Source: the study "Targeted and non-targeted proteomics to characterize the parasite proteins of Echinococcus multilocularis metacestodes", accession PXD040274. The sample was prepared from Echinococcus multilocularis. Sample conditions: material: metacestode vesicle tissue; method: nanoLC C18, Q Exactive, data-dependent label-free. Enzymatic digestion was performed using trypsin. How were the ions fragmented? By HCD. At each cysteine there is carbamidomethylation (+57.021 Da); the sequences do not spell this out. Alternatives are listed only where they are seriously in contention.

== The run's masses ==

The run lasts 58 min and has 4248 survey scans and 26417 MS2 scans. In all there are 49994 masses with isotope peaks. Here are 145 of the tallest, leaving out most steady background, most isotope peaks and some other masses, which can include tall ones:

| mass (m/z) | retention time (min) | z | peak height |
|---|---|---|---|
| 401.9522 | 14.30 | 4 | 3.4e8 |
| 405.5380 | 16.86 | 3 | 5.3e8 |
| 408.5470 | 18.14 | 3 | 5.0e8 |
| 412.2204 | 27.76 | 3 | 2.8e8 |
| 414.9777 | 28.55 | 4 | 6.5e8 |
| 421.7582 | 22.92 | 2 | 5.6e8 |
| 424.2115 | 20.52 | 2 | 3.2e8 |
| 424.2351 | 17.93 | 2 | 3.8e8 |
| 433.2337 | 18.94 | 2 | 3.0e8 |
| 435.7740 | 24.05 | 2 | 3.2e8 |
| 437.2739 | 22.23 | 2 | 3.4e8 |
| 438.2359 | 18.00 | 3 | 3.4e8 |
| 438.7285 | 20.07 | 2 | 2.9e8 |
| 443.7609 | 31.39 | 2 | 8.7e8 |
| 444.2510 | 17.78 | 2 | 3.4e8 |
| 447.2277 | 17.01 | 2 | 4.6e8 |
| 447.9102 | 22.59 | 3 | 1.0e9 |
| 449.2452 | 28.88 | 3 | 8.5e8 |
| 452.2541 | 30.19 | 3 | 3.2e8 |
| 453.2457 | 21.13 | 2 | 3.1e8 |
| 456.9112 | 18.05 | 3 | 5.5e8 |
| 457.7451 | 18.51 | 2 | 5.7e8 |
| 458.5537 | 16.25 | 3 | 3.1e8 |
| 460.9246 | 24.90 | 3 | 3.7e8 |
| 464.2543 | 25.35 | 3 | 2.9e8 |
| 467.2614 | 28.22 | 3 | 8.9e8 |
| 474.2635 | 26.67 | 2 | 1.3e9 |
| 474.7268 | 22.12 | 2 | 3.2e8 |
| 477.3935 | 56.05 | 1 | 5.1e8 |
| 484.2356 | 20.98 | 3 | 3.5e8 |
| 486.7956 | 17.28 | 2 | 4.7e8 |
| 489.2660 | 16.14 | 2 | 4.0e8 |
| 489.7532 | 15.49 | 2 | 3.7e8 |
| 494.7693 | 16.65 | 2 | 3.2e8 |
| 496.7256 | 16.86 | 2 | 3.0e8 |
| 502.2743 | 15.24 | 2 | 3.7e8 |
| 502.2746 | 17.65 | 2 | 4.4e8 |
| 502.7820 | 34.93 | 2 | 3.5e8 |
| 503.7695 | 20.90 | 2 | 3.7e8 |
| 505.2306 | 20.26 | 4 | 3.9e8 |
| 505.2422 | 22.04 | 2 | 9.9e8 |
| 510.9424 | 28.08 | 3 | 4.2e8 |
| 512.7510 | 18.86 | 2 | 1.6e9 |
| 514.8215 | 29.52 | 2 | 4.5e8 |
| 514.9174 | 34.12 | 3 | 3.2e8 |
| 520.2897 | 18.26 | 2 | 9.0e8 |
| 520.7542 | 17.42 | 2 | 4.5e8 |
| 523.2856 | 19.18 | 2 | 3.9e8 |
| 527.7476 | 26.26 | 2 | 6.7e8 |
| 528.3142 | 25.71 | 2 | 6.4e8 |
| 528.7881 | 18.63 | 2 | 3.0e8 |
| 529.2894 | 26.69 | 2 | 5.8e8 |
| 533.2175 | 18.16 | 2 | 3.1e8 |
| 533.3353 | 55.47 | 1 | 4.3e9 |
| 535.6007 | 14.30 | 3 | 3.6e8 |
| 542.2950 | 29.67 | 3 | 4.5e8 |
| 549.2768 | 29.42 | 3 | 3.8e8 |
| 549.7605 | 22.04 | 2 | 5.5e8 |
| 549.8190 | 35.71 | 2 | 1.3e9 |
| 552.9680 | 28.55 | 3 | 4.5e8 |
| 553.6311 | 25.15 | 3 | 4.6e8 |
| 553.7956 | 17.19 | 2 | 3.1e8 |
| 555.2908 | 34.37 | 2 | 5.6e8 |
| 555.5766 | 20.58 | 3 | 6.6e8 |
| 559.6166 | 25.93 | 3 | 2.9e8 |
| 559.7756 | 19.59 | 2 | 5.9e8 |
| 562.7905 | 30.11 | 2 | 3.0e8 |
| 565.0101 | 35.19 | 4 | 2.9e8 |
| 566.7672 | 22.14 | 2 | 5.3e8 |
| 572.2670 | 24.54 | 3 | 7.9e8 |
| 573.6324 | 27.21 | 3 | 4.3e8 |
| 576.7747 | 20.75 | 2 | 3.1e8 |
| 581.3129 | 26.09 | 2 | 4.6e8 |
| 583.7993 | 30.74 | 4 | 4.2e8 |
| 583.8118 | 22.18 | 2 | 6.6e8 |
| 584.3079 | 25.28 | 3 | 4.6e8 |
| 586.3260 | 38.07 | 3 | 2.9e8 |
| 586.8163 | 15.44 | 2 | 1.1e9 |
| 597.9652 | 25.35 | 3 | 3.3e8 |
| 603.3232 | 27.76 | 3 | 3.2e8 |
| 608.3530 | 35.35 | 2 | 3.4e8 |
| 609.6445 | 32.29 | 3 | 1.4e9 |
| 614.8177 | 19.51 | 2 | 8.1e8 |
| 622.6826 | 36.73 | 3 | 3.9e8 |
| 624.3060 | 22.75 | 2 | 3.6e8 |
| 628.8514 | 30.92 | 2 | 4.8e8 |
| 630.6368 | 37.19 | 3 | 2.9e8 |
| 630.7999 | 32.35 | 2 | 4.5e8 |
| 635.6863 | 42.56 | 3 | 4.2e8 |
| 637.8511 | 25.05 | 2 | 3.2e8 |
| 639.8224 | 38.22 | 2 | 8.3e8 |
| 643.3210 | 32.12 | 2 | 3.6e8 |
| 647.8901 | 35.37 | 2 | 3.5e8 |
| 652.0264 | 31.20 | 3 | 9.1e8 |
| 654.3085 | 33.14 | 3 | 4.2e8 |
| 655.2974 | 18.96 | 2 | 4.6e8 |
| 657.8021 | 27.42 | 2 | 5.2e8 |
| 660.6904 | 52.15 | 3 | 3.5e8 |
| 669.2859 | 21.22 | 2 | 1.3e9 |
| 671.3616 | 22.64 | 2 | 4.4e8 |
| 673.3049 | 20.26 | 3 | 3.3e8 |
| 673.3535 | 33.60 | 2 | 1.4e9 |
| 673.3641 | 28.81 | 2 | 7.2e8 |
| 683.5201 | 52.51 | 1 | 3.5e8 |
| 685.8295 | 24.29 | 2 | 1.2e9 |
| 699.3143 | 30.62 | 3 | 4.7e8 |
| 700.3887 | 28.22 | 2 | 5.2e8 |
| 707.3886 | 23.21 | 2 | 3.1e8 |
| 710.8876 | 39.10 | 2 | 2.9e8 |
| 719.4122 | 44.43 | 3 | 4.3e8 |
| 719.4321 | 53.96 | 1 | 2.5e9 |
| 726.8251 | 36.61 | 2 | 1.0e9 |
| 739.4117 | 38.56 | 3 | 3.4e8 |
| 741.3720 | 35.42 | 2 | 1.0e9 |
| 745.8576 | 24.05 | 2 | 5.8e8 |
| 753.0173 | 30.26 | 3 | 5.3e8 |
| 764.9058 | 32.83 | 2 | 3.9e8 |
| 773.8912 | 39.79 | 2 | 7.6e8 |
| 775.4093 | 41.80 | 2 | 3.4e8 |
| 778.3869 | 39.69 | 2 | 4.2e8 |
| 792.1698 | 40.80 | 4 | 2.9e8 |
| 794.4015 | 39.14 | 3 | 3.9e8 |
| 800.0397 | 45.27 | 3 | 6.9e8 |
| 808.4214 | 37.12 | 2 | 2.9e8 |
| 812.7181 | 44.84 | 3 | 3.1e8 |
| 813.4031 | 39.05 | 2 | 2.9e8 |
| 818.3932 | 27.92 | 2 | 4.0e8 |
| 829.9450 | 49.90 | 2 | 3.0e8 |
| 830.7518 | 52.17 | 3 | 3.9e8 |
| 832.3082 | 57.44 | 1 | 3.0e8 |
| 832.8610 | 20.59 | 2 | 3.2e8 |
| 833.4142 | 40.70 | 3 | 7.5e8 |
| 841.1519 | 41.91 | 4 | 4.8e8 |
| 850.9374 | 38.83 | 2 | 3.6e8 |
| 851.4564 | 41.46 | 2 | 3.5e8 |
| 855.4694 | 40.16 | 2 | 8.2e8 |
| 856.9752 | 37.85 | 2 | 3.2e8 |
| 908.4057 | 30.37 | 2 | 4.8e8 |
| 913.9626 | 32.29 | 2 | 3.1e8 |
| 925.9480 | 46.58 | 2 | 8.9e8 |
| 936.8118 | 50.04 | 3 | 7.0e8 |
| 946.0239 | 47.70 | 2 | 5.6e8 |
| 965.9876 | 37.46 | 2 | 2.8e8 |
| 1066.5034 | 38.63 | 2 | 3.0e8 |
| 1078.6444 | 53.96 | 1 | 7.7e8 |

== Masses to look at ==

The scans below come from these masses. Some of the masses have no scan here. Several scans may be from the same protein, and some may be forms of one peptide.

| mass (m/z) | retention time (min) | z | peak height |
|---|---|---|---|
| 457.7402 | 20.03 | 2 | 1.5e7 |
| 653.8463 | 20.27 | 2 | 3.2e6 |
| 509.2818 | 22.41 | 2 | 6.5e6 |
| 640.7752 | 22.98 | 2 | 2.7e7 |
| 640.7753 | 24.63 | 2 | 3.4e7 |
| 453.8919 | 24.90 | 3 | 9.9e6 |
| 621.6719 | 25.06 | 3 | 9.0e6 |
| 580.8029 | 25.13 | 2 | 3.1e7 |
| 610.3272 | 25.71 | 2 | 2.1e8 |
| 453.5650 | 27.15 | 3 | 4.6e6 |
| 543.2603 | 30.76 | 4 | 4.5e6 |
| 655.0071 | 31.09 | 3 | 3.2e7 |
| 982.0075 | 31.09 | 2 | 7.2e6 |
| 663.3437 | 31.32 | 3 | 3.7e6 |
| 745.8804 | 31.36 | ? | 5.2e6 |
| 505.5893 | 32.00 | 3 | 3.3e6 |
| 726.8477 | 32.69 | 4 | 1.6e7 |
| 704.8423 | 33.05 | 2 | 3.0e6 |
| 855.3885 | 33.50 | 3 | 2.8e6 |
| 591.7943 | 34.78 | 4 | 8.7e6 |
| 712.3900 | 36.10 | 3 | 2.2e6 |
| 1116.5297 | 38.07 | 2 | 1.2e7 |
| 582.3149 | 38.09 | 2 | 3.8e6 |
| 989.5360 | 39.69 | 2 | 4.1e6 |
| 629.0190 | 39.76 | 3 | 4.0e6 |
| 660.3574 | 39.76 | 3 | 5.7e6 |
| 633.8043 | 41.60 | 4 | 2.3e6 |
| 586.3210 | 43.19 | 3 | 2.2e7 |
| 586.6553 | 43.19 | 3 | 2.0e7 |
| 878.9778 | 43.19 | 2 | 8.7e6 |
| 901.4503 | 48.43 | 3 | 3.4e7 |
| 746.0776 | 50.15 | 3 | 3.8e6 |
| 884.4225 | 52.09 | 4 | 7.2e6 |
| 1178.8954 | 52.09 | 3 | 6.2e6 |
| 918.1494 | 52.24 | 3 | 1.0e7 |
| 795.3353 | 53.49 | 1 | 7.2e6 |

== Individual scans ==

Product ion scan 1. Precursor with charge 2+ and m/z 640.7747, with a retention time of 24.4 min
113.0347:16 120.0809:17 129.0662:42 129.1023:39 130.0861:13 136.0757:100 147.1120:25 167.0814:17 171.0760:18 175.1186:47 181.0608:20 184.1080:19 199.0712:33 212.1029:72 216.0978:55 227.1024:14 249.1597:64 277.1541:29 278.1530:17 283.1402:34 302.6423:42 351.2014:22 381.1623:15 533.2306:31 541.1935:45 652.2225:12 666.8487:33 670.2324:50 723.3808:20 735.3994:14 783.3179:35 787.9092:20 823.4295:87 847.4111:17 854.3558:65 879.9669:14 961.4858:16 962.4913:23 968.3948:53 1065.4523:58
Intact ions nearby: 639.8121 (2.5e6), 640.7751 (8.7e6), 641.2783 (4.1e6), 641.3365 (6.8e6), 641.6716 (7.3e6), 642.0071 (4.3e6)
Peak identities: y1 = 147.1120, y8 = 968.3948, y9 = 1065.4523, y9(2+) = 533.2306, b2 = 216.0978, y1-18 = 129.1023, y1-17 = 130.0861, b2-17 = 199.0712
Putative peptide: QSPSQQDEM(ox)SK
Chance of being right: 90%
Protein: Homeobox protein Nkx 2.8 (EmuJ_000544300, A0A068Y7G3)

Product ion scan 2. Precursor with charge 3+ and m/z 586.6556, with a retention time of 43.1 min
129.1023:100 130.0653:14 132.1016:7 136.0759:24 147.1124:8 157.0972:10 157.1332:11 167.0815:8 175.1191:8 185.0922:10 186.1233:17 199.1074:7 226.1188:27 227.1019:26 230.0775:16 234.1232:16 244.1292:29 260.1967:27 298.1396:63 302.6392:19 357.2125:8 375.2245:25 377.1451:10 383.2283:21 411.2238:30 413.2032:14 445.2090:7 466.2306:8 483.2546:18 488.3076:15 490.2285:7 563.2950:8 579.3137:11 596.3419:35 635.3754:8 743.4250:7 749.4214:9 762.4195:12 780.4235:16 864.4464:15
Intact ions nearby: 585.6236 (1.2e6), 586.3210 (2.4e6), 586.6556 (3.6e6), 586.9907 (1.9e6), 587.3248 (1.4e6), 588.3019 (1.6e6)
Peak identities: y1 = 132.1016, y2 = 260.1967, y3 = 375.2245, y4 = 488.3076, y5 = 635.3754, y6 = 749.4214, y7 = 864.4464, b2 = 186.1233, b5 = 483.2546, b6 = 596.3419, b8 = 780.4235, y3-18 = 357.2125, b5-17 = 466.2306, b6-17 = 579.3137, b8-18 = 762.4195, internal-PEA = 298.1396, internal-DNF = 377.1451, internal-PEAI = 411.2238, internal-PSLD = 413.2032, internal-LDNF = 490.2285
Putative peptide: GKPEAIPSLDNFIDKL selected as M+1
Chance of being right: 99%
Protein: Elongation factor 2 (EmuJ_000865300, A0A068Y960)

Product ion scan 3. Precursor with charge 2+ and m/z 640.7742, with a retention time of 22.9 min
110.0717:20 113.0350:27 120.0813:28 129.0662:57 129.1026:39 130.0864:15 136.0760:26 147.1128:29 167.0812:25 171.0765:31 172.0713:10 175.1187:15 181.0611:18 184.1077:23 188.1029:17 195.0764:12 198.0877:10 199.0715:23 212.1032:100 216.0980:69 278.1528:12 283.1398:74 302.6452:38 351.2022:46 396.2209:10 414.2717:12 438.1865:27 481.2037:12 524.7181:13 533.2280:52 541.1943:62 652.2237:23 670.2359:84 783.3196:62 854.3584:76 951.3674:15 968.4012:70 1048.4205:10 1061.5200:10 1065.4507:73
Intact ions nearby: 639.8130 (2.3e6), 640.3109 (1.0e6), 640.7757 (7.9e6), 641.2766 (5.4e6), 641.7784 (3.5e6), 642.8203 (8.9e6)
The same precursor as scan 1, but 2 min earlier. Shared peaks include that scan's b2, y1, y8, y9 and y9(2+).
Peak identities: y1 = 147.1128, y8 = 968.4012, y9 = 1065.4507, y9(2+) = 533.2280, b2 = 216.0980, y1-18 = 129.1026, y1-17 = 130.0864, y8-17 = 951.3674, y9-17 = 1048.4205, y9-17(2+) = 524.7181, b2-18 = 198.0877, b2-17 = 199.0715, a2 = 188.1029
Putative peptide: QSPSQQDEM(ox)SK
Chance of being right: 90%
Protein: Homeobox protein Nkx 2.8 (EmuJ_000544300, A0A068Y7G3)

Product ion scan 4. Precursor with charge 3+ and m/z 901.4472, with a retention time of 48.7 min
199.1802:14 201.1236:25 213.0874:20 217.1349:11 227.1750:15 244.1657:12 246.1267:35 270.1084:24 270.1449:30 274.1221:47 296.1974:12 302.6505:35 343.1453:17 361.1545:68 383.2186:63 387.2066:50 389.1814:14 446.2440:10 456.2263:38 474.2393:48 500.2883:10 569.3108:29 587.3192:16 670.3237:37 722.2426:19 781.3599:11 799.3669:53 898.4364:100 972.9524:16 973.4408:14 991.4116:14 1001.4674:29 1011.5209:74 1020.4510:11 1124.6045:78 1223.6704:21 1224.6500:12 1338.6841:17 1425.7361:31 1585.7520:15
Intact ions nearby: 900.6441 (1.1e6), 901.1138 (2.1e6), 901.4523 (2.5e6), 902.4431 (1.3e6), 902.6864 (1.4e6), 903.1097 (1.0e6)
Peak identities: -
Putative peptide: unknown

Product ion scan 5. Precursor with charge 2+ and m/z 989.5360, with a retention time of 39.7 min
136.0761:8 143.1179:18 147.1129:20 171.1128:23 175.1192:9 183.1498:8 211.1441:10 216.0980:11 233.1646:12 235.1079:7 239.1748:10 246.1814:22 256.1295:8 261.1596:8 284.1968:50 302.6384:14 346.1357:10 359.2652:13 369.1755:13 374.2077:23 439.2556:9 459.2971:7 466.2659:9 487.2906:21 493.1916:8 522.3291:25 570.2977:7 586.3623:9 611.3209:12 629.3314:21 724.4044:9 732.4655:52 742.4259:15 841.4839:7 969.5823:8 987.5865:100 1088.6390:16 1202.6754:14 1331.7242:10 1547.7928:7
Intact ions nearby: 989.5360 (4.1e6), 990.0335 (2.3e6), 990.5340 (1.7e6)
Peak identities: y1 = 147.1129, y2 = 246.1814, y3 = 359.2652, y4 = 522.3291, y6 = 732.4655, y9 = 987.5865, y10 = 1088.6390, y11 = 1202.6754, y12 = 1331.7242, y14 = 1547.7928, b2 = 171.1128, b3 = 284.1968, y9-18 = 969.5823, b6-18 = 629.3314, a2 = 143.1179, internal-PI-28 = 183.1498, internal-PI = 211.1441, internal-NT = 216.0980, internal-IF-28 = 233.1646, internal-FS = 235.1079, internal-TPG = 256.1295, internal-IF = 261.1596, internal-PIY = 374.2077, internal-PGTPI = 466.2659, internal-PIYI = 487.2906, internal-FSEE = 493.1916, internal-PIYIV = 586.3623, imm. Y = 136.0761
Putative peptide: GIIFSEENTPGTPIYIVK
Chance of being right: 90%
Protein: Elongation factor 2 (EmuJ_000865300, A0A068Y960)

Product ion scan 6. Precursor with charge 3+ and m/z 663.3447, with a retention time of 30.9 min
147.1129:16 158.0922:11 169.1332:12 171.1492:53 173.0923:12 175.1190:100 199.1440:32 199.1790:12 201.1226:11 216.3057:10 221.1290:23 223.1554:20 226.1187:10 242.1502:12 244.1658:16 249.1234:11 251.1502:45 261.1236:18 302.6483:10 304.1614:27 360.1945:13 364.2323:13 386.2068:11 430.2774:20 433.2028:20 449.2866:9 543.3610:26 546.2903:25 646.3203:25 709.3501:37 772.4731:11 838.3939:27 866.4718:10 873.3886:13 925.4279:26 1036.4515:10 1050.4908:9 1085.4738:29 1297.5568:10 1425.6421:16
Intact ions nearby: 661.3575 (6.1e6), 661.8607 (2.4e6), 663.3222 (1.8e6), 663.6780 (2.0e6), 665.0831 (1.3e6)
Peak identities: y1 = 175.1190, y4 = 430.2774, y5 = 543.3610, y7 = 772.4731, y1-17 = 158.0922
Putative peptide: GPGLCHGVAGSGYTQLAALR selected as M+3
Chance of being right: 90%
Protein: Lancl1 protein (A0A068Y2D6)

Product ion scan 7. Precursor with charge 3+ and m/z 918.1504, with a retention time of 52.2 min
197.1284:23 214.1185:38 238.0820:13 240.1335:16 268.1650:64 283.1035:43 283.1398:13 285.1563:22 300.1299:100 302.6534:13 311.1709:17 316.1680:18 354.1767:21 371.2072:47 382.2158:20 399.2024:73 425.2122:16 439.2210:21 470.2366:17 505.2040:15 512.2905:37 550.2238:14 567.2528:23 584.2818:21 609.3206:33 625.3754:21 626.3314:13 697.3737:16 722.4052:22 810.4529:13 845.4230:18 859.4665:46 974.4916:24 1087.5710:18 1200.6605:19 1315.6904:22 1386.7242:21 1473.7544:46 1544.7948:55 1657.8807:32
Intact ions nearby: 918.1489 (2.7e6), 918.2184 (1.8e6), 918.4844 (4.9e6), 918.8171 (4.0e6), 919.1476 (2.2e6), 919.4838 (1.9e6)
Peak identities: y3 = 439.2210, y5 = 609.3206, y6 = 722.4052, y7 = 859.4665, y8 = 974.4916, y9 = 1087.5710, y10 = 1200.6605, y11 = 1315.6904, y12 = 1386.7242, y13 = 1473.7544, y14 = 1544.7948, y15 = 1657.8807, b3 = 300.1299, b4 = 399.2024, b5 = 470.2366, b6 = 584.2818, b3-17 = 283.1035, b6-17 = 567.2528, internal-PV = 197.1284, internal-NV = 214.1185, internal-PVA = 268.1650, internal-ANP = 283.1398, internal-NVA = 285.1563, internal-NPV = 311.1709, internal-AML = 316.1680, internal-PVAML = 512.2905, internal-PVAMLL = 625.3754
Putative peptide: GQNVANPVAMLLASADLLDHLGLYEK
Chance of being right: 99%
Protein: Isocitrate dehydrogenase NAD (EmuJ_000537000, A0A068Y0S5)

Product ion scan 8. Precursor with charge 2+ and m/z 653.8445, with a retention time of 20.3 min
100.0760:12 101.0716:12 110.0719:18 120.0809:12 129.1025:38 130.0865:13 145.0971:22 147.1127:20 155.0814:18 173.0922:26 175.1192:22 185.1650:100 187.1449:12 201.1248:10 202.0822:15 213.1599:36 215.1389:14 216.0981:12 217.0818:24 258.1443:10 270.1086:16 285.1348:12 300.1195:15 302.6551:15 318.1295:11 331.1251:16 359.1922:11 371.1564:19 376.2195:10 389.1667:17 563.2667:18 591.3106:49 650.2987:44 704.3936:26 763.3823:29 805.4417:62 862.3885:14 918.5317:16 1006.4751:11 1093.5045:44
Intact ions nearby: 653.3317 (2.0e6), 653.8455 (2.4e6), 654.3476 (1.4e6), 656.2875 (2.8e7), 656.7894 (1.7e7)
Peak identities: y1 = 147.1127, y3 = 376.2195, y5 = 591.3106, y6 = 704.3936, y7 = 805.4417, y8 = 918.5317, b2 = 173.0922, b4 = 389.1667, y1-18 = 129.1025, y1-17 = 130.0865, y3-17 = 359.1922, b2-18 = 155.0814, b3-18 = 270.1086, b4-18 = 371.1564, a2 = 145.0971, internal-TDT-18 = 300.1195, internal-TDT = 318.1295, imm. Q = 101.0716
Putative peptide: ATDTLTISQQTK
Chance of being right: 99%
Protein: Isocitrate dehydrogenase NAD (EmuJ_000537000, A0A068Y0S5)

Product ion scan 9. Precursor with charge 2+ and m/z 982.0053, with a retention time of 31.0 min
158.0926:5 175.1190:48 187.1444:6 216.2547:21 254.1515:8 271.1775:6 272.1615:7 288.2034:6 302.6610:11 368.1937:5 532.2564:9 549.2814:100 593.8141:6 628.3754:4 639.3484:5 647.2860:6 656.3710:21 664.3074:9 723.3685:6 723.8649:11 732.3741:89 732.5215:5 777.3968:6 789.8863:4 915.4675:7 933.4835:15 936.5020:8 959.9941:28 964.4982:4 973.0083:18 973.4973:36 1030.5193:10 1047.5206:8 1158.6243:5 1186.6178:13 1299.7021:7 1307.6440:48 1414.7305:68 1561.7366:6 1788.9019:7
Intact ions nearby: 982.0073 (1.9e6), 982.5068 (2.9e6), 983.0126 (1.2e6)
Peak identities: y1 = 175.1190, y2 = 288.2034, y4 = 549.2814, y5 = 664.3074, y6 = 777.3968, y8 = 933.4835, y9 = 1047.5206, y11 = 1307.6440, y12(2+) = 732.3741, y13(2+) = 789.8863, b3 = 272.1615, b6 = 656.3710, b9 = 1030.5193, b11 = 1186.6178, b11(2+) = 593.8141, b12 = 1299.7021, b13 = 1414.7305, b16 = 1788.9019, y1-17 = 158.0926, y2-17 = 271.1775, y4-17 = 532.2564, y5-17 = 647.2860, y8-18 = 915.4675, y12-18(2+) = 723.3685, y12-17(2+) = 723.8649, y13-17 = 1561.7366, b3-18 = 254.1515, b6-17 = 639.3484, a6 = 628.3754, a11 = 1158.6243, precursor-18(2+) = 973.0083, precursor-17(2+) = 973.4973
Putative peptide: LGTLDRPYNGVIDCTIR
Chance of being right: 99%
Protein: ADP/ATP translocase (A0A068Y8Z3)

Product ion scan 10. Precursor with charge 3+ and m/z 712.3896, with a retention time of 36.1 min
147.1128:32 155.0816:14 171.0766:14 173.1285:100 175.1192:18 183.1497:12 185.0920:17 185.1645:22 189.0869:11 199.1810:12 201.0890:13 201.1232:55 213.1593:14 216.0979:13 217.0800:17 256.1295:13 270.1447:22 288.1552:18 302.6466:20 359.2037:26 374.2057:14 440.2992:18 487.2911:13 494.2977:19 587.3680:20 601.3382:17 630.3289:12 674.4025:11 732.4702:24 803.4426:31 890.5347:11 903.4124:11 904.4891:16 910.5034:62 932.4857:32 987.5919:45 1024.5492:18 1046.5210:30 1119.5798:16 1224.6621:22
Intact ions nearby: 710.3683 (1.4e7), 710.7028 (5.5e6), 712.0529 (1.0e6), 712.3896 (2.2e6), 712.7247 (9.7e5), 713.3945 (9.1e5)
Peak identities: y1 = 147.1128, y6 = 732.4702, y8 = 890.5347, y9 = 987.5919, y9(2+) = 494.2977, y16(2+) = 904.4891, b4 = 440.2992, b5 = 587.3680, b6 = 674.4025, b7 = 803.4426, b8 = 932.4857, b9 = 1046.5210, internal-TPG = 256.1295, internal-PIY = 374.2057, internal-PIYI = 487.2911
Putative peptide: RGIIFSEENTPGTPIYIVK selected as M+1
Chance of being right: 99%
Protein: Elongation factor 2 (EmuJ_000865300, A0A068Y960)

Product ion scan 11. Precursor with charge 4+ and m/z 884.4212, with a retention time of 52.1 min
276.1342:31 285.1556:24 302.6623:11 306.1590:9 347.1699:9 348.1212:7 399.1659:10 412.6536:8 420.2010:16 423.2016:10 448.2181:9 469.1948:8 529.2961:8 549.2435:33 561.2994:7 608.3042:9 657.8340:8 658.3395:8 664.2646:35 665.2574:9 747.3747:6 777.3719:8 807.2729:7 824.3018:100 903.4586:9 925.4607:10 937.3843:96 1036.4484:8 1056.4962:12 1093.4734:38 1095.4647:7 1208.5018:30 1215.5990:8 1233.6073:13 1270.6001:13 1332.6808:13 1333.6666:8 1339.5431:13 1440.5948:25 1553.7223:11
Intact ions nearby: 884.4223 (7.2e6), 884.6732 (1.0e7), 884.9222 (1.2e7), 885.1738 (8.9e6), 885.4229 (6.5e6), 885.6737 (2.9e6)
Peak identities: y2 = 306.1590, y3 = 420.2010, y4 = 549.2435, y5 = 664.2646, y6 = 824.3018, y6(2+) = 412.6536, y7 = 937.3843, y7(2+) = 469.1948, y8 = 1036.4484, y9 = 1093.4734, y10 = 1208.5018, y11 = 1339.5431, y12 = 1440.5948, b3 = 285.1556, b4 = 448.2181, b5 = 561.2994, b8 = 903.4586, b11 = 1233.6073, b12 = 1332.6808, y6-17 = 807.2729, b11-18 = 1215.5990, b11-18(2+) = 608.3042, b12-18(2+) = 657.8340, internal-FQ = 276.1342, internal-AFQ = 347.1699, internal-TMD = 348.1212, internal-FQF = 423.2016, b12-18(2+)+i = 658.3395
Putative peptide: GVQYLNDIKDSVVAAFQFVTMDGVLCDENMR
Chance of being right: 99%
Protein: Elongation factor 2 (EmuJ_000865300, A0A068Y960)

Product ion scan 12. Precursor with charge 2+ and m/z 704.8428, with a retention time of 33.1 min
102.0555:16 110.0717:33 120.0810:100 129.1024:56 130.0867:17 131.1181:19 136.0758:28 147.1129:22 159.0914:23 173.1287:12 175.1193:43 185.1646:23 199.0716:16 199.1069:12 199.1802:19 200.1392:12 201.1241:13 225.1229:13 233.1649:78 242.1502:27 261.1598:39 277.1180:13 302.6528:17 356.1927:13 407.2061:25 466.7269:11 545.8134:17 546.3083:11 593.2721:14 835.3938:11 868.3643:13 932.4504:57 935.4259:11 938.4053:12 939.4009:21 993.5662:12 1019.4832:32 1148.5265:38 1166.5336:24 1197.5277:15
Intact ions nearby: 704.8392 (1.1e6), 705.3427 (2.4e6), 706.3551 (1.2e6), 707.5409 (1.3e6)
Peak identities: y1 = 175.1193, y3 = 407.2061, y5 = 593.2721, y7 = 835.3938, y8 = 932.4504, y8(2+) = 466.7269, y9 = 1019.4832, y10 = 1148.5265, b2 = 261.1598, a2 = 233.1649, internal-FE = 277.1180, imm. E = 102.0555, imm. F = 120.0810
Putative peptide: IFESPELADMTR
Chance of being right: 99%
Protein: Eukaryotictranslation initiation factor 3 (EmuJ_000740000, A0A068Y5Q2)

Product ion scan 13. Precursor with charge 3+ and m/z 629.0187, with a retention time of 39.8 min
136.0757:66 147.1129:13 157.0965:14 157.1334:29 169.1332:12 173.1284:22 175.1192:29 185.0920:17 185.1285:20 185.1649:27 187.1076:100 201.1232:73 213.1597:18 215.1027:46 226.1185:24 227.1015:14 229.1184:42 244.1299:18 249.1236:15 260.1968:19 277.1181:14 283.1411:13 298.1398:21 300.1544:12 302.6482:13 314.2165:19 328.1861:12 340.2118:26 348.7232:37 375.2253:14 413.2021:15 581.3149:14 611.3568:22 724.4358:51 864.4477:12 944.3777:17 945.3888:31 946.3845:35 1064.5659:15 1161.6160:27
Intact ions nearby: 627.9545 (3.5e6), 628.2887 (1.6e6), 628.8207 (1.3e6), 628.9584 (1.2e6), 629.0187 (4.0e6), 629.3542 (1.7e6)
Peak identities: y2 = 260.1968, y3 = 375.2253, y7 = 864.4477, y9 = 1064.5659, y10 = 1161.6160, y10(2+) = 581.3149, b3 = 314.2165, b6 = 611.3568, b7 = 724.4358
Putative peptide: KGKPEAIPSLDNFIDKL
Chance of being right: 90%
Protein: Elongation factor 2 (EmuJ_000865300, A0A068Y960)

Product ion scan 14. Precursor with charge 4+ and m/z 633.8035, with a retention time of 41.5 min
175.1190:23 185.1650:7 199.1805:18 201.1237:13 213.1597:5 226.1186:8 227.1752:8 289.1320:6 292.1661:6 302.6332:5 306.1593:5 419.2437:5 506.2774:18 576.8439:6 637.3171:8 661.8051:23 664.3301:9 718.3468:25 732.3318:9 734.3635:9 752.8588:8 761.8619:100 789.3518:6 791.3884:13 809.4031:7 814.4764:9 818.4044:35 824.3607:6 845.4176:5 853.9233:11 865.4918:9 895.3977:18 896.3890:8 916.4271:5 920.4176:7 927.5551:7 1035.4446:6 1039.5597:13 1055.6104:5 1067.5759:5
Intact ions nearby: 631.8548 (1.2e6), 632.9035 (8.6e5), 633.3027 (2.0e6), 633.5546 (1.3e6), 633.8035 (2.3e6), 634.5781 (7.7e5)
Peak identities: y1 = 175.1190, y2 = 306.1593, y3 = 419.2437, y4 = 506.2774, y5 = 637.3171, y6 = 734.3635, y7 = 791.3884, y11(2+) = 661.8051, y12(2+) = 718.3468, y13(2+) = 761.8619, y14(2+) = 818.4044, y15(2+) = 853.9233, b2 = 292.1661, b6 = 664.3301, b7 = 824.3607, b8 = 895.3977, y2-17 = 289.1320, y13-18(2+) = 752.8588, y14-18(2+) = 809.4031, y15-17(2+) = 845.4176, internal-SL = 201.1237
Putative peptide: YKGSLDCALSIMRDEGPMSLMR selected as M+2
Chance of being right: 99%
Protein: ADP/ATP translocase (A0A068Y8Z3)

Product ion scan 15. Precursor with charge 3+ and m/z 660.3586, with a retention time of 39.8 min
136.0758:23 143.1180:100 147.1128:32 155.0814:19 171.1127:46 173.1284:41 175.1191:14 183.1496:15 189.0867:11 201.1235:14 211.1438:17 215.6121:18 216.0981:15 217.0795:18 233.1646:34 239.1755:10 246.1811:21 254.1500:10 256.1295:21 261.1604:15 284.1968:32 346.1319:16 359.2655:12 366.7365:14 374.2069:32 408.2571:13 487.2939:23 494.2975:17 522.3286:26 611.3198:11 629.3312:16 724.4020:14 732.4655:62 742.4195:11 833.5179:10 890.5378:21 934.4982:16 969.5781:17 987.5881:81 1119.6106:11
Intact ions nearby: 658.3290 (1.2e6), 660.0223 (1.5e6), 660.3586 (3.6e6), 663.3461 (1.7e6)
Peak identities: y1 = 147.1128, y2 = 246.1811, y3 = 359.2655, y4 = 522.3286, y6 = 732.4655, y6(2+) = 366.7365, y7 = 833.5179, y8 = 890.5378, y9 = 987.5881, y9(2+) = 494.2975, b2 = 171.1127, b3 = 284.1968, y7-18(2+) = 408.2571, y9-18 = 969.5781, b6-18 = 629.3312, a2 = 143.1180, internal-PG = 155.0814, internal-PI-28 = 183.1496, internal-PI = 211.1438, internal-NT = 216.0981, internal-IF-28 = 233.1646, internal-TPG = 256.1295, internal-IF = 261.1604, internal-PIY = 374.2069, internal-PIYI = 487.2939, imm. Y = 136.0758
Putative peptide: GIIFSEENTPGTPIYIVK selected as M+1
Chance of being right: 99%
Protein: Elongation factor 2 (EmuJ_000865300, A0A068Y960)

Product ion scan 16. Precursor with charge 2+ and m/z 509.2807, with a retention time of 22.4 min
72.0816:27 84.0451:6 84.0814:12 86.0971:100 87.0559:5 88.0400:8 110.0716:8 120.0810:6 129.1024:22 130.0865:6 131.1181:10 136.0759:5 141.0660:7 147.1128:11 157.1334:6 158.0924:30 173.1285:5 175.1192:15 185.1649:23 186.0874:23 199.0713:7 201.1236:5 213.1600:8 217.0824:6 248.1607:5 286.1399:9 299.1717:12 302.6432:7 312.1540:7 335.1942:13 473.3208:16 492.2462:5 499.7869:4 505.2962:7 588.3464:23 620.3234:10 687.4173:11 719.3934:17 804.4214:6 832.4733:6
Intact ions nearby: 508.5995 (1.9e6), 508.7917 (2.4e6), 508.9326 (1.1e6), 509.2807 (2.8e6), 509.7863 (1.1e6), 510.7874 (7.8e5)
Peak identities: y1 = 147.1128, y2 = 248.1607, y3 = 335.1942, y5 = 505.2962, y6 = 620.3234, y7 = 719.3934, y8 = 832.4733, b2 = 186.0874, b3 = 299.1717, y1-18 = 129.1024, y1-17 = 130.0865, a1 = 87.0559, a2 = 158.0924, internal-IV-28 = 185.1649, internal-IV = 213.1600, internal-VDA = 286.1399, imm. V = 72.0816, imm. K-17 = 84.0814, imm. L/I = 86.0971, imm. D = 88.0400
Putative peptide: NAIVDAVSTK
Chance of being right: 99%
Protein: Isocitrate dehydrogenase NAD (EmuJ_000537000, A0A068Y0S5)

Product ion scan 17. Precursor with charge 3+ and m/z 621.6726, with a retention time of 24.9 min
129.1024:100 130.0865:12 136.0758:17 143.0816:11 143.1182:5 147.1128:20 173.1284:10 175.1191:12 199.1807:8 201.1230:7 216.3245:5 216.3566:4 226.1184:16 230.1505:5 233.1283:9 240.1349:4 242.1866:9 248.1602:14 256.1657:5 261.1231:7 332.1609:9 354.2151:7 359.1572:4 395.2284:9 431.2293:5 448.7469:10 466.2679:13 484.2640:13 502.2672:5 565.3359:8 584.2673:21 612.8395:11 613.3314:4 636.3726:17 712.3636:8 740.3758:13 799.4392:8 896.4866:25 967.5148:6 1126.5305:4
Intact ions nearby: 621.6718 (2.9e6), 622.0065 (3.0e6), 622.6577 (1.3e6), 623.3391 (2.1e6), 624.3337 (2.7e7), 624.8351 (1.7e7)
Peak identities: y1 = 147.1128, y2 = 248.1602, y3 = 395.2284, y4 = 466.2679, y5 = 565.3359, y6 = 636.3726, y7 = 799.4392, y8 = 896.4866, y8(2+) = 448.7469, y13(2+) = 740.3758, b2 = 143.0816, b3 = 256.1657, b9 = 967.5148, b9(2+) = 484.2640, y1-18 = 129.1024, y1-17 = 130.0865, y2-18 = 230.1505, internal-PQ = 226.1184, internal-PY-28 = 233.1283, internal-IK = 242.1866, internal-PY = 261.1231, internal-PYA = 332.1609, internal-KPQ = 354.2151, internal-KDD = 359.1572, internal-PYAV = 431.2293, internal-PYAVA = 502.2672, internal-PQKDD = 584.2673, imm. Y = 136.0758
Putative peptide: AAIKPQKDDPYAVAFTK
Chance of being right: 99%
Protein: ADP/ATP translocase (A0A068Y8Z3)

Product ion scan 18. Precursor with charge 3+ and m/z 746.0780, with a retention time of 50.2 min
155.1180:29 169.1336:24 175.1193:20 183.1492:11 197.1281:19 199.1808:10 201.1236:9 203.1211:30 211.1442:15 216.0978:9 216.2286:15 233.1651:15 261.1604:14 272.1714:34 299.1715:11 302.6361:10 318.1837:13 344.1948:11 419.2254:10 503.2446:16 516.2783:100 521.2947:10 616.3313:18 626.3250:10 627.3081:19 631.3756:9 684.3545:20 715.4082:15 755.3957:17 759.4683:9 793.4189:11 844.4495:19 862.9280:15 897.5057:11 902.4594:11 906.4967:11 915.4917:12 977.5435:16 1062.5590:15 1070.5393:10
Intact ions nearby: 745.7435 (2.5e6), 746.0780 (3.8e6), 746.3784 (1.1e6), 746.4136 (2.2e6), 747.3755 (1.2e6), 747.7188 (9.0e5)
Peak identities: y4 = 419.2254, y5 = 516.2783, y8 = 844.4495, y9 = 915.4917, y10 = 1062.5590, b2 = 261.1604, b3 = 318.1837, b7 = 793.4189, b8 = 906.4967, b9 = 977.5435, y3-18 = 344.1948, y6-18 = 626.3250, y6-17 = 627.3081, a2 = 233.1651, internal-PV-28 = 169.1336, internal-PV = 197.1281, internal-SL = 201.1236, internal-NT = 216.0978
Putative peptide: FLGLYAQLAPVFASLQPGNTK selected as M+1
Chance of being right: 99%
Protein: Lancl1 protein (A0A068Y2D6)

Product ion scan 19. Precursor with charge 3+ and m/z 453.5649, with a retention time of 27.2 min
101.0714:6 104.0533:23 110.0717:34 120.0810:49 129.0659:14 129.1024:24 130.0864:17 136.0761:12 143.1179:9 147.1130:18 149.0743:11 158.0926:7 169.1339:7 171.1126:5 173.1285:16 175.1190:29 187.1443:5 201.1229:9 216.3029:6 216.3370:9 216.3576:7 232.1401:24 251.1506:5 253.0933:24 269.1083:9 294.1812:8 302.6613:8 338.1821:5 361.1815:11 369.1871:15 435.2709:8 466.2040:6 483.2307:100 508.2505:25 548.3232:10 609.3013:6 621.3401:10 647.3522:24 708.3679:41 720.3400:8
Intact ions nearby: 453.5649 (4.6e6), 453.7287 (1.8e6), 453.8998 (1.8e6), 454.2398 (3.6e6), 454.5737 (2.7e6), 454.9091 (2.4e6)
Peak identities: y1 = 175.1190, y2 = 232.1401, y3 = 361.1815, y4 = 508.2505, y5 = 621.3401, y6 = 708.3679, b3 = 369.1871, b4 = 483.2307, y1-17 = 158.0926, y5-17(2+) = 302.6613, b4-17 = 466.2040, b7-18 = 720.3400, internal-SL-28 = 173.1285, internal-SL = 201.1229, imm. F = 120.0810
Putative peptide: RPDNPASLFEGR
Chance of being right: 99%
Protein: Lancl1 protein (A0A068Y2D6)

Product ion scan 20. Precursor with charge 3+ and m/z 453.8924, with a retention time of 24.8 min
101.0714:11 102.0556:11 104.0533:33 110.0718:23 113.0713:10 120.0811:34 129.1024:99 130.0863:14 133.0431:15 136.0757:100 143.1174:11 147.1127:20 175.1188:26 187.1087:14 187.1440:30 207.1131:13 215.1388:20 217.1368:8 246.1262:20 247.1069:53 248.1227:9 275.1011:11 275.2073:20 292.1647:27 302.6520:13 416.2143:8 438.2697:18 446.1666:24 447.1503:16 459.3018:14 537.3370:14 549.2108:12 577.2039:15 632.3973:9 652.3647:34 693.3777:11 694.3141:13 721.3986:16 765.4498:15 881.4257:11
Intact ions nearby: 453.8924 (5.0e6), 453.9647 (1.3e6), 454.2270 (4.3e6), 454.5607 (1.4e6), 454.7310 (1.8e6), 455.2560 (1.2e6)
Peak identities: y1 = 147.1127, y2 = 275.2073, y3 = 438.2697, y4 = 537.3370, y5 = 652.3647, y6 = 765.4498, y1-18 = 129.1024, y1-17 = 130.0863, b2-17 = 275.1011, b4-18 = 446.1666, b4-17 = 447.1503, b5-18 = 577.2039, a1 = 101.0714, imm. M = 104.0533, imm. Y = 136.0757
Putative peptide: QYDGMIDVYKK
Chance of being right: 99%
Protein: ADP/ATP translocase (A0A068Y8Z3)

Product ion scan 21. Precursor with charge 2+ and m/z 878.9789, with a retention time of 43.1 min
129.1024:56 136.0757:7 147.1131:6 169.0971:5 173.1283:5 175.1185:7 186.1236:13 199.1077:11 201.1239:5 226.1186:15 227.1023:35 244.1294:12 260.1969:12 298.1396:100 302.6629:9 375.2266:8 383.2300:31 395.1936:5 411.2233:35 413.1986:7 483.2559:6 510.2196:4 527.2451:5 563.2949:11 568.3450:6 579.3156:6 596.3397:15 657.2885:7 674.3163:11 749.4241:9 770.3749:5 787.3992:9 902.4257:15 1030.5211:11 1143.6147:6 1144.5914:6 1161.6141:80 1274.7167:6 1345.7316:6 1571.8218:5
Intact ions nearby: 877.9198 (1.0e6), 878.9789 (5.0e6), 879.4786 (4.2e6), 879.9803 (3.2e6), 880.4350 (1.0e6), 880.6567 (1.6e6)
Compared with scan 13, the neutral mass is about 128.09 Da lighter. Recurring here: that scan's y2, y3 and y10. Moved by the same mass: scan 13's b3 to 186.1236 (b2 here), b6 to 483.2559 (b5 here), b7 to 596.3397 (b6 here).
Peak identities: y2 = 260.1969, y3 = 375.2266, y6 = 749.4241, y10 = 1161.6141, y12 = 1345.7316, y14 = 1571.8218, b2 = 186.1236, b5 = 483.2559, b6 = 596.3397, y10-18 = 1143.6147, y10-17 = 1144.5914, b2-17 = 169.0971, b4-17 = 395.1936, b6-17 = 579.3156, a6 = 568.3450, internal-PEA = 298.1396, internal-PEAI = 411.2233, internal-PSLDN = 527.2451, internal-PSLDNF = 674.3163
Putative peptide: GKPEAIPSLDNFIDKL
Chance of being right: 90%
Protein: Elongation factor 2 (EmuJ_000865300, A0A068Y960)

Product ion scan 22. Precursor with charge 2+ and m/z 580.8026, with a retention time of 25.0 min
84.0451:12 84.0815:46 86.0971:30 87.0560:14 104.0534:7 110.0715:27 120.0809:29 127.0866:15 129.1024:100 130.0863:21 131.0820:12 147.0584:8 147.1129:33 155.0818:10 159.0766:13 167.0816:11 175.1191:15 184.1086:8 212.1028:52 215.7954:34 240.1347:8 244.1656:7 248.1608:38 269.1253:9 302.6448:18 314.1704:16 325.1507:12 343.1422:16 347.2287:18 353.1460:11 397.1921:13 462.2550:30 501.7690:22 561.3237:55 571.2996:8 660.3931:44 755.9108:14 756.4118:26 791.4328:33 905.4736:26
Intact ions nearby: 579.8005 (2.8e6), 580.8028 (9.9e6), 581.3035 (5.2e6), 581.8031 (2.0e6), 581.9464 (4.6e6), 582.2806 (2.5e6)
Peak identities: y1 = 147.1129, y2 = 248.1608, y3 = 347.2287, y4 = 462.2550, y5 = 561.3237, y6 = 660.3931, y7 = 791.4328, y8 = 905.4736, y9(2+) = 501.7690, b2 = 159.0766, y1-18 = 129.1024, y1-17 = 130.0863, b4-17 = 353.1460, a2 = 131.0820, internal-GPN = 269.1253, internal-VVD = 314.1704, internal-PNM = 343.1422, imm. K-17 = 84.0815, imm. N = 87.0560, imm. M = 104.0534
Putative peptide: TGPNMVVDVTK
Chance of being right: 99%
Protein: Elongation factor 2 (EmuJ_000865300, A0A068Y960)

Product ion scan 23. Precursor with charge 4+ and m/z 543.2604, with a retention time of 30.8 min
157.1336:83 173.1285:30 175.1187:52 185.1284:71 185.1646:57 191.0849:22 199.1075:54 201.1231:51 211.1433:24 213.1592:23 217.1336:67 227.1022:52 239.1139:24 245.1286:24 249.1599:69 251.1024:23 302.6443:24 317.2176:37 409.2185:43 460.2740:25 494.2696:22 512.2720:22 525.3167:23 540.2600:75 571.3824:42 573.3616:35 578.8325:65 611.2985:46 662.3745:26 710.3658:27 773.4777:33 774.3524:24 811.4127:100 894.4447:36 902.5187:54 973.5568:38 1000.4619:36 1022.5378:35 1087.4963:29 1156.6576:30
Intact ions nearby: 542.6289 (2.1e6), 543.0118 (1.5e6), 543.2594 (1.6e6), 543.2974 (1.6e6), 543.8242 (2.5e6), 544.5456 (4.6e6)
Peak identities: y6 = 774.3524, y8 = 1000.4619, y9 = 1087.4963, b2 = 239.1139, b4 = 409.2185, b5 = 540.2600, b8 = 811.4127, y4-18 = 494.2696
Putative peptide: HTVAMLTGDGVSPEMMEHVK selected as M+1
Chance of being right: 90%
Protein: Isocitrate dehydrogenase NAD (EmuJ_000537000, A0A068Y0S5)

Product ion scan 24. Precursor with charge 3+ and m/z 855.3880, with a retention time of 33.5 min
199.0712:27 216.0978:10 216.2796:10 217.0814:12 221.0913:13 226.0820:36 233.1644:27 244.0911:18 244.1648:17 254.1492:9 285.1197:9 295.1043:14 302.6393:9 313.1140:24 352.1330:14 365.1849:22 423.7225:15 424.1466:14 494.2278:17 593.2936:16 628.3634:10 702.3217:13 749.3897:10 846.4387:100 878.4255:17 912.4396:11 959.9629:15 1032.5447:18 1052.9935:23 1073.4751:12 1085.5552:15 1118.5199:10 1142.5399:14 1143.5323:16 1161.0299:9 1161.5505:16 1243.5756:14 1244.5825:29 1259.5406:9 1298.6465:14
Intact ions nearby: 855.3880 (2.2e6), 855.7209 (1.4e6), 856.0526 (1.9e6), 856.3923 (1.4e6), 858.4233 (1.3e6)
Peak identities: y3 = 365.1849, y4 = 494.2278, y5 = 593.2936, y7 = 749.3897, y8 = 846.4387, y8(2+) = 423.7225, y10 = 1032.5447, y12 = 1298.6465, y16(2+) = 878.4255, y17(2+) = 959.9629, y19(2+) = 1052.9935, y21(2+) = 1161.0299, b2 = 244.0911, b2-18 = 226.0820, b3-18 = 313.1140, a2 = 216.0978, internal-SE-18 = 199.0712, internal-SE = 217.0814, internal-VPG = 254.1492
Putative peptide: ENSEGEYSQLEHESVPGVVESMK
Chance of being right: 99%
Protein: Isocitrate dehydrogenase NAD (EmuJ_000537000, A0A068Y0S5)

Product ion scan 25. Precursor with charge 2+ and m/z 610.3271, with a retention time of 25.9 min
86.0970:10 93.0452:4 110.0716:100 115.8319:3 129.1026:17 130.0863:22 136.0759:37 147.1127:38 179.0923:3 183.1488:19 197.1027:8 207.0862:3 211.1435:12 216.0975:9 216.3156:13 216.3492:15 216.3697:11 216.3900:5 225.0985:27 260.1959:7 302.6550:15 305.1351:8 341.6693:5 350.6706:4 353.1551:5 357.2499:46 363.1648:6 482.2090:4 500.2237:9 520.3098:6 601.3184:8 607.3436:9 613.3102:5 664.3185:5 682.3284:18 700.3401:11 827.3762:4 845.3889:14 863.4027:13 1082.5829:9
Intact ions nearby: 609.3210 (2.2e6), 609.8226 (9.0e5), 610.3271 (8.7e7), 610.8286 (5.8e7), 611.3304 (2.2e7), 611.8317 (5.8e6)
Peak identities: -
Putative peptide: unknown

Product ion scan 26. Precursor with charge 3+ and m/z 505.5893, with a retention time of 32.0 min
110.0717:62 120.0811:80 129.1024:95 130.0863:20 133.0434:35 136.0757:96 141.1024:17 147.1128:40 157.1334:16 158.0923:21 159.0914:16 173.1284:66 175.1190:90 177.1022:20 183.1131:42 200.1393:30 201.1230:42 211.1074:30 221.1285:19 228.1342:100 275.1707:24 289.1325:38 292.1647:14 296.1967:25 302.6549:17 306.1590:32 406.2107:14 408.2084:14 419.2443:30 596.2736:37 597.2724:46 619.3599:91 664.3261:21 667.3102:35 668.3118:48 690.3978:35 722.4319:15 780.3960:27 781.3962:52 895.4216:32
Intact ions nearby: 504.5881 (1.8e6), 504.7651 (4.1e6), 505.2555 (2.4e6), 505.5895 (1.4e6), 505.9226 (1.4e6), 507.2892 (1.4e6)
Peak identities: y1 = 175.1190, y2 = 306.1590, y3 = 419.2443, y5 = 619.3599, y6 = 690.3978, b2 = 292.1647, b6 = 664.3261, y1-17 = 158.0923, y2-17 = 289.1325, imm. C(cam) = 133.0434, imm. Y = 136.0757
Putative peptide: YKGSLDCALSIMR selected as M+1
Chance of being right: 99%
Protein: ADP/ATP translocase (A0A068Y8Z3)

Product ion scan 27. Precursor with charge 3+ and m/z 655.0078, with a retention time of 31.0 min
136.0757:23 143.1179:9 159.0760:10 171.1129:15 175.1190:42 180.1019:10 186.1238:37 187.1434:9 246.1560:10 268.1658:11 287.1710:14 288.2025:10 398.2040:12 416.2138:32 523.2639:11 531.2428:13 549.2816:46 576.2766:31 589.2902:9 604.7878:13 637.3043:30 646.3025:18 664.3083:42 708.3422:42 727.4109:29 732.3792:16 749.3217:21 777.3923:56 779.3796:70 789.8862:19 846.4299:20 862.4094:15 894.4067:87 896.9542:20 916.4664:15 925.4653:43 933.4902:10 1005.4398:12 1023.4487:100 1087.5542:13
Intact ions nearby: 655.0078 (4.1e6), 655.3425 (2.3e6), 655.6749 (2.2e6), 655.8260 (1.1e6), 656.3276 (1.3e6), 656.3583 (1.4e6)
The same neutral mass as scan 9, in a different charge state and at about the same time. Recurring here: that scan's y1, y2, y4, y5, y6, y8, y12(2+) and y13(2+).
Peak identities: y1 = 175.1190, y2 = 288.2025, y4 = 549.2816, y5 = 664.3083, y6 = 777.3923, y8 = 933.4902, y12(2+) = 732.3792, y13(2+) = 789.8862, y14(2+) = 846.4299, y15(2+) = 896.9542, y16(2+) = 925.4653, b2 = 171.1129, b10 = 1087.5542, y3-18(2+) = 186.1238, y5-18 = 646.3025, b14-17(2+) = 779.3796, a2 = 143.1179, internal-GT = 159.0760, imm. Y = 136.0757
Putative peptide: LGTLDRPYNGVIDCTIR
Chance of being right: 99%
Protein: ADP/ATP translocase (A0A068Y8Z3)

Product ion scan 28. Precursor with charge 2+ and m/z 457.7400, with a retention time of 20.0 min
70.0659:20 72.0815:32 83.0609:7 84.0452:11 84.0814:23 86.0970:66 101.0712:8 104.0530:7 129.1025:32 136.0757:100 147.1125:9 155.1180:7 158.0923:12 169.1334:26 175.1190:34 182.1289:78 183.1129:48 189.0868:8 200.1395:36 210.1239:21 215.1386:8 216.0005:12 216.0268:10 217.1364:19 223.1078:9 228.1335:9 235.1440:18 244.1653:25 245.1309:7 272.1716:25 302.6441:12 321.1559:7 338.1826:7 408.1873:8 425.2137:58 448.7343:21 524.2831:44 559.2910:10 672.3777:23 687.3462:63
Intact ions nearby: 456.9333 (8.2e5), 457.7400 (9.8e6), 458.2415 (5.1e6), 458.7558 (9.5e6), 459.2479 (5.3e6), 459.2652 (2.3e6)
Peak identities: y1 = 175.1190, y2 = 338.1826, y3 = 425.2137, y4 = 524.2831, y5 = 687.3462, b2 = 228.1335, y1-17 = 158.0923, y2-17 = 321.1559, y3-17 = 408.1873, b2-18 = 210.1239, b5-18 = 559.2910, a1 = 101.0712, a2 = 200.1395, precursor-18(2+) = 448.7343, imm. V = 72.0815, imm. Q-17 = 84.0452, imm. Y = 136.0757
Putative peptide: QVYVSYR
Chance of being right: 99%
Protein: ADP/ATP translocase (A0A068Y8Z3)

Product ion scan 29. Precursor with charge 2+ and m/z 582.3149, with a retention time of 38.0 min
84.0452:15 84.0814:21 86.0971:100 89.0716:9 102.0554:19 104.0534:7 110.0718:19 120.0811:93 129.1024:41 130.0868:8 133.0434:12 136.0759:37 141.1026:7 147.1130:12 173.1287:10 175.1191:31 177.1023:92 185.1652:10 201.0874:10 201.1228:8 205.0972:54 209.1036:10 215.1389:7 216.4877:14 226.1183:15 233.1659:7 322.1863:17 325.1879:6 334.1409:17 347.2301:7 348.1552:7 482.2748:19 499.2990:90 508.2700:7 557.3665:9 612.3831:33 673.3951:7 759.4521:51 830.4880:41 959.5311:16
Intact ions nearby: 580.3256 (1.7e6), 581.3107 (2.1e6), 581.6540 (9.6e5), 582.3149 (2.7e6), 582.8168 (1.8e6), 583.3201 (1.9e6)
Peak identities: y1 = 175.1191, y4 = 499.2990, y5 = 612.3831, y6 = 759.4521, y7 = 830.4880, y8 = 959.5311, b2 = 205.0972, b3 = 334.1409, y4-17 = 482.2748, a2 = 177.1023, internal-EA = 201.0874, internal-PQ = 226.1183, internal-PQV = 325.1879, internal-FEA = 348.1552, imm. E-18 = 84.0452, imm. L/I = 86.0971, imm. E = 102.0554, imm. F = 120.0811
Putative peptide: GFEAFLPQVR
Chance of being right: 99%
Protein: Lancl1 protein (A0A068Y2D6)

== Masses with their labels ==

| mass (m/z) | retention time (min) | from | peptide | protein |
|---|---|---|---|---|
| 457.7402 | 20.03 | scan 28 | QVYVSYR | ADP/ATP translocase (A0A068Y8Z3) |
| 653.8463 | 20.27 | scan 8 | ATDTLTISQQTK | Isocitrate dehydrogenase NAD (A0A068Y0S5) |
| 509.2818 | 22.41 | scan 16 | NAIVDAVSTK | Isocitrate dehydrogenase NAD (A0A068Y0S5) |
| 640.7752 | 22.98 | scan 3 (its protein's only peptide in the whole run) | QSPSQQDEM(ox)SK | Homeobox protein Nkx 2.8 (A0A068Y7G3) (rests on one peptide) |
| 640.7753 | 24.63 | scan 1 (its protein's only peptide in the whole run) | QSPSQQDEM(ox)SK | Homeobox protein Nkx 2.8 (A0A068Y7G3) (rests on one peptide) |
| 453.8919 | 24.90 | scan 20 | QYDGMIDVYKK | ADP/ATP translocase (A0A068Y8Z3) |
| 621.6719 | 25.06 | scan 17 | AAIKPQKDDPYAVAFTK | ADP/ATP translocase (A0A068Y8Z3) |
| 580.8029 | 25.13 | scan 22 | TGPNMVVDVTK | Elongation factor 2 (A0A068Y960) |
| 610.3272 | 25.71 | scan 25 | unlabelled | - |
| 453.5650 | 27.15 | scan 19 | RPDNPASLFEGR | Lancl1 protein (A0A068Y2D6) |
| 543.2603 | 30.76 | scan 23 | HTVAMLTGDGVSPEMMEHVK selected as M+1 | Isocitrate dehydrogenase NAD (A0A068Y0S5) |
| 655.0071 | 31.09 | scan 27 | LGTLDRPYNGVIDCTIR | ADP/ATP translocase (A0A068Y8Z3) |
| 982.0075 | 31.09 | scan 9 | LGTLDRPYNGVIDCTIR | ADP/ATP translocase (A0A068Y8Z3) |
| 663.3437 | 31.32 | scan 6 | GPGLCHGVAGSGYTQLAALR selected as M+3 | Lancl1 protein (A0A068Y2D6) |
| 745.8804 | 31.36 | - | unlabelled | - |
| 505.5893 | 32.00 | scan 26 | YKGSLDCALSIMR selected as M+1 | ADP/ATP translocase (A0A068Y8Z3) |
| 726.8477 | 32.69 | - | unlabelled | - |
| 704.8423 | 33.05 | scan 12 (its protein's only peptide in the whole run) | IFESPELADMTR | Eukaryotictranslation initiation factor 3 (A0A068Y5Q2) (rests on one peptide) |
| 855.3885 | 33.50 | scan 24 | ENSEGEYSQLEHESVPGVVESMK | Isocitrate dehydrogenase NAD (A0A068Y0S5) |
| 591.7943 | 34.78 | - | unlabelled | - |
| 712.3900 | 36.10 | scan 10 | RGIIFSEENTPGTPIYIVK selected as M+1 | Elongation factor 2 (A0A068Y960) |
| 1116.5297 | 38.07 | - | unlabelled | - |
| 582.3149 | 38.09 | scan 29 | GFEAFLPQVR | Lancl1 protein (A0A068Y2D6) |
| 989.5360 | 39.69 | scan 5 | GIIFSEENTPGTPIYIVK | Elongation factor 2 (A0A068Y960) |
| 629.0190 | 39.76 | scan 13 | KGKPEAIPSLDNFIDKL | Elongation factor 2 (A0A068Y960) |
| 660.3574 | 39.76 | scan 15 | GIIFSEENTPGTPIYIVK selected as M+1 | Elongation factor 2 (A0A068Y960) |
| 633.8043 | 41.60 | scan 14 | YKGSLDCALSIMRDEGPMSLMR selected as M+2 | ADP/ATP translocase (A0A068Y8Z3) |
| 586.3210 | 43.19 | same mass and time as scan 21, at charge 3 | GKPEAIPSLDNFIDKL | Elongation factor 2 (A0A068Y960) |
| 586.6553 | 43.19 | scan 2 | GKPEAIPSLDNFIDKL selected as M+1 | Elongation factor 2 (A0A068Y960) |
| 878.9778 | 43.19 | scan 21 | GKPEAIPSLDNFIDKL | Elongation factor 2 (A0A068Y960) |
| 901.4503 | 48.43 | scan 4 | unlabelled | - |
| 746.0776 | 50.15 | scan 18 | FLGLYAQLAPVFASLQPGNTK selected as M+1 | Lancl1 protein (A0A068Y2D6) |
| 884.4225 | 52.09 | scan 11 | GVQYLNDIKDSVVAAFQFVTMDGVLCDENMR | Elongation factor 2 (A0A068Y960) |
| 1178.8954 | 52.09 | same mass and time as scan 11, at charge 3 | GVQYLNDIKDSVVAAFQFVTMDGVLCDENMR | Elongation factor 2 (A0A068Y960) |
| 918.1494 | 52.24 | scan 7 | GQNVANPVAMLLASADLLDHLGLYEK | Isocitrate dehydrogenase NAD (A0A068Y0S5) |
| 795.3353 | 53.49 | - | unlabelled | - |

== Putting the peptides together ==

- Scans 2, 5, 10, 11, 13, 15, 21 and 22: 6 peptides of Elongation factor 2 (EmuJ_000865300, A0A068Y960). These scans cover residues 649-690, 759-777 and 834-850 of its 850 residues.
- Scans 6, 18, 19 and 29: 4 peptides of Lancl1 protein (A0A068Y2D6). These scans cover residues 75-84, 135-155, 339-358 and 387-398 of its 425 residues.
- Scans 7, 8, 16, 23 and 24: 5 peptides of Isocitrate dehydrogenase NAD (EmuJ_000537000, A0A068Y0S5). These scans cover residues 26-37, 68-87, 177-199, 328-353 and 359-368 of its 398 residues.
- Scans 9, 14, 17, 20, 26, 27 and 28: 6 peptides of ADP/ATP translocase (A0A068Y8Z3). These scans cover residues 84-100, 137-153, 193-203, 287-308 and 332-338 of its 344 residues.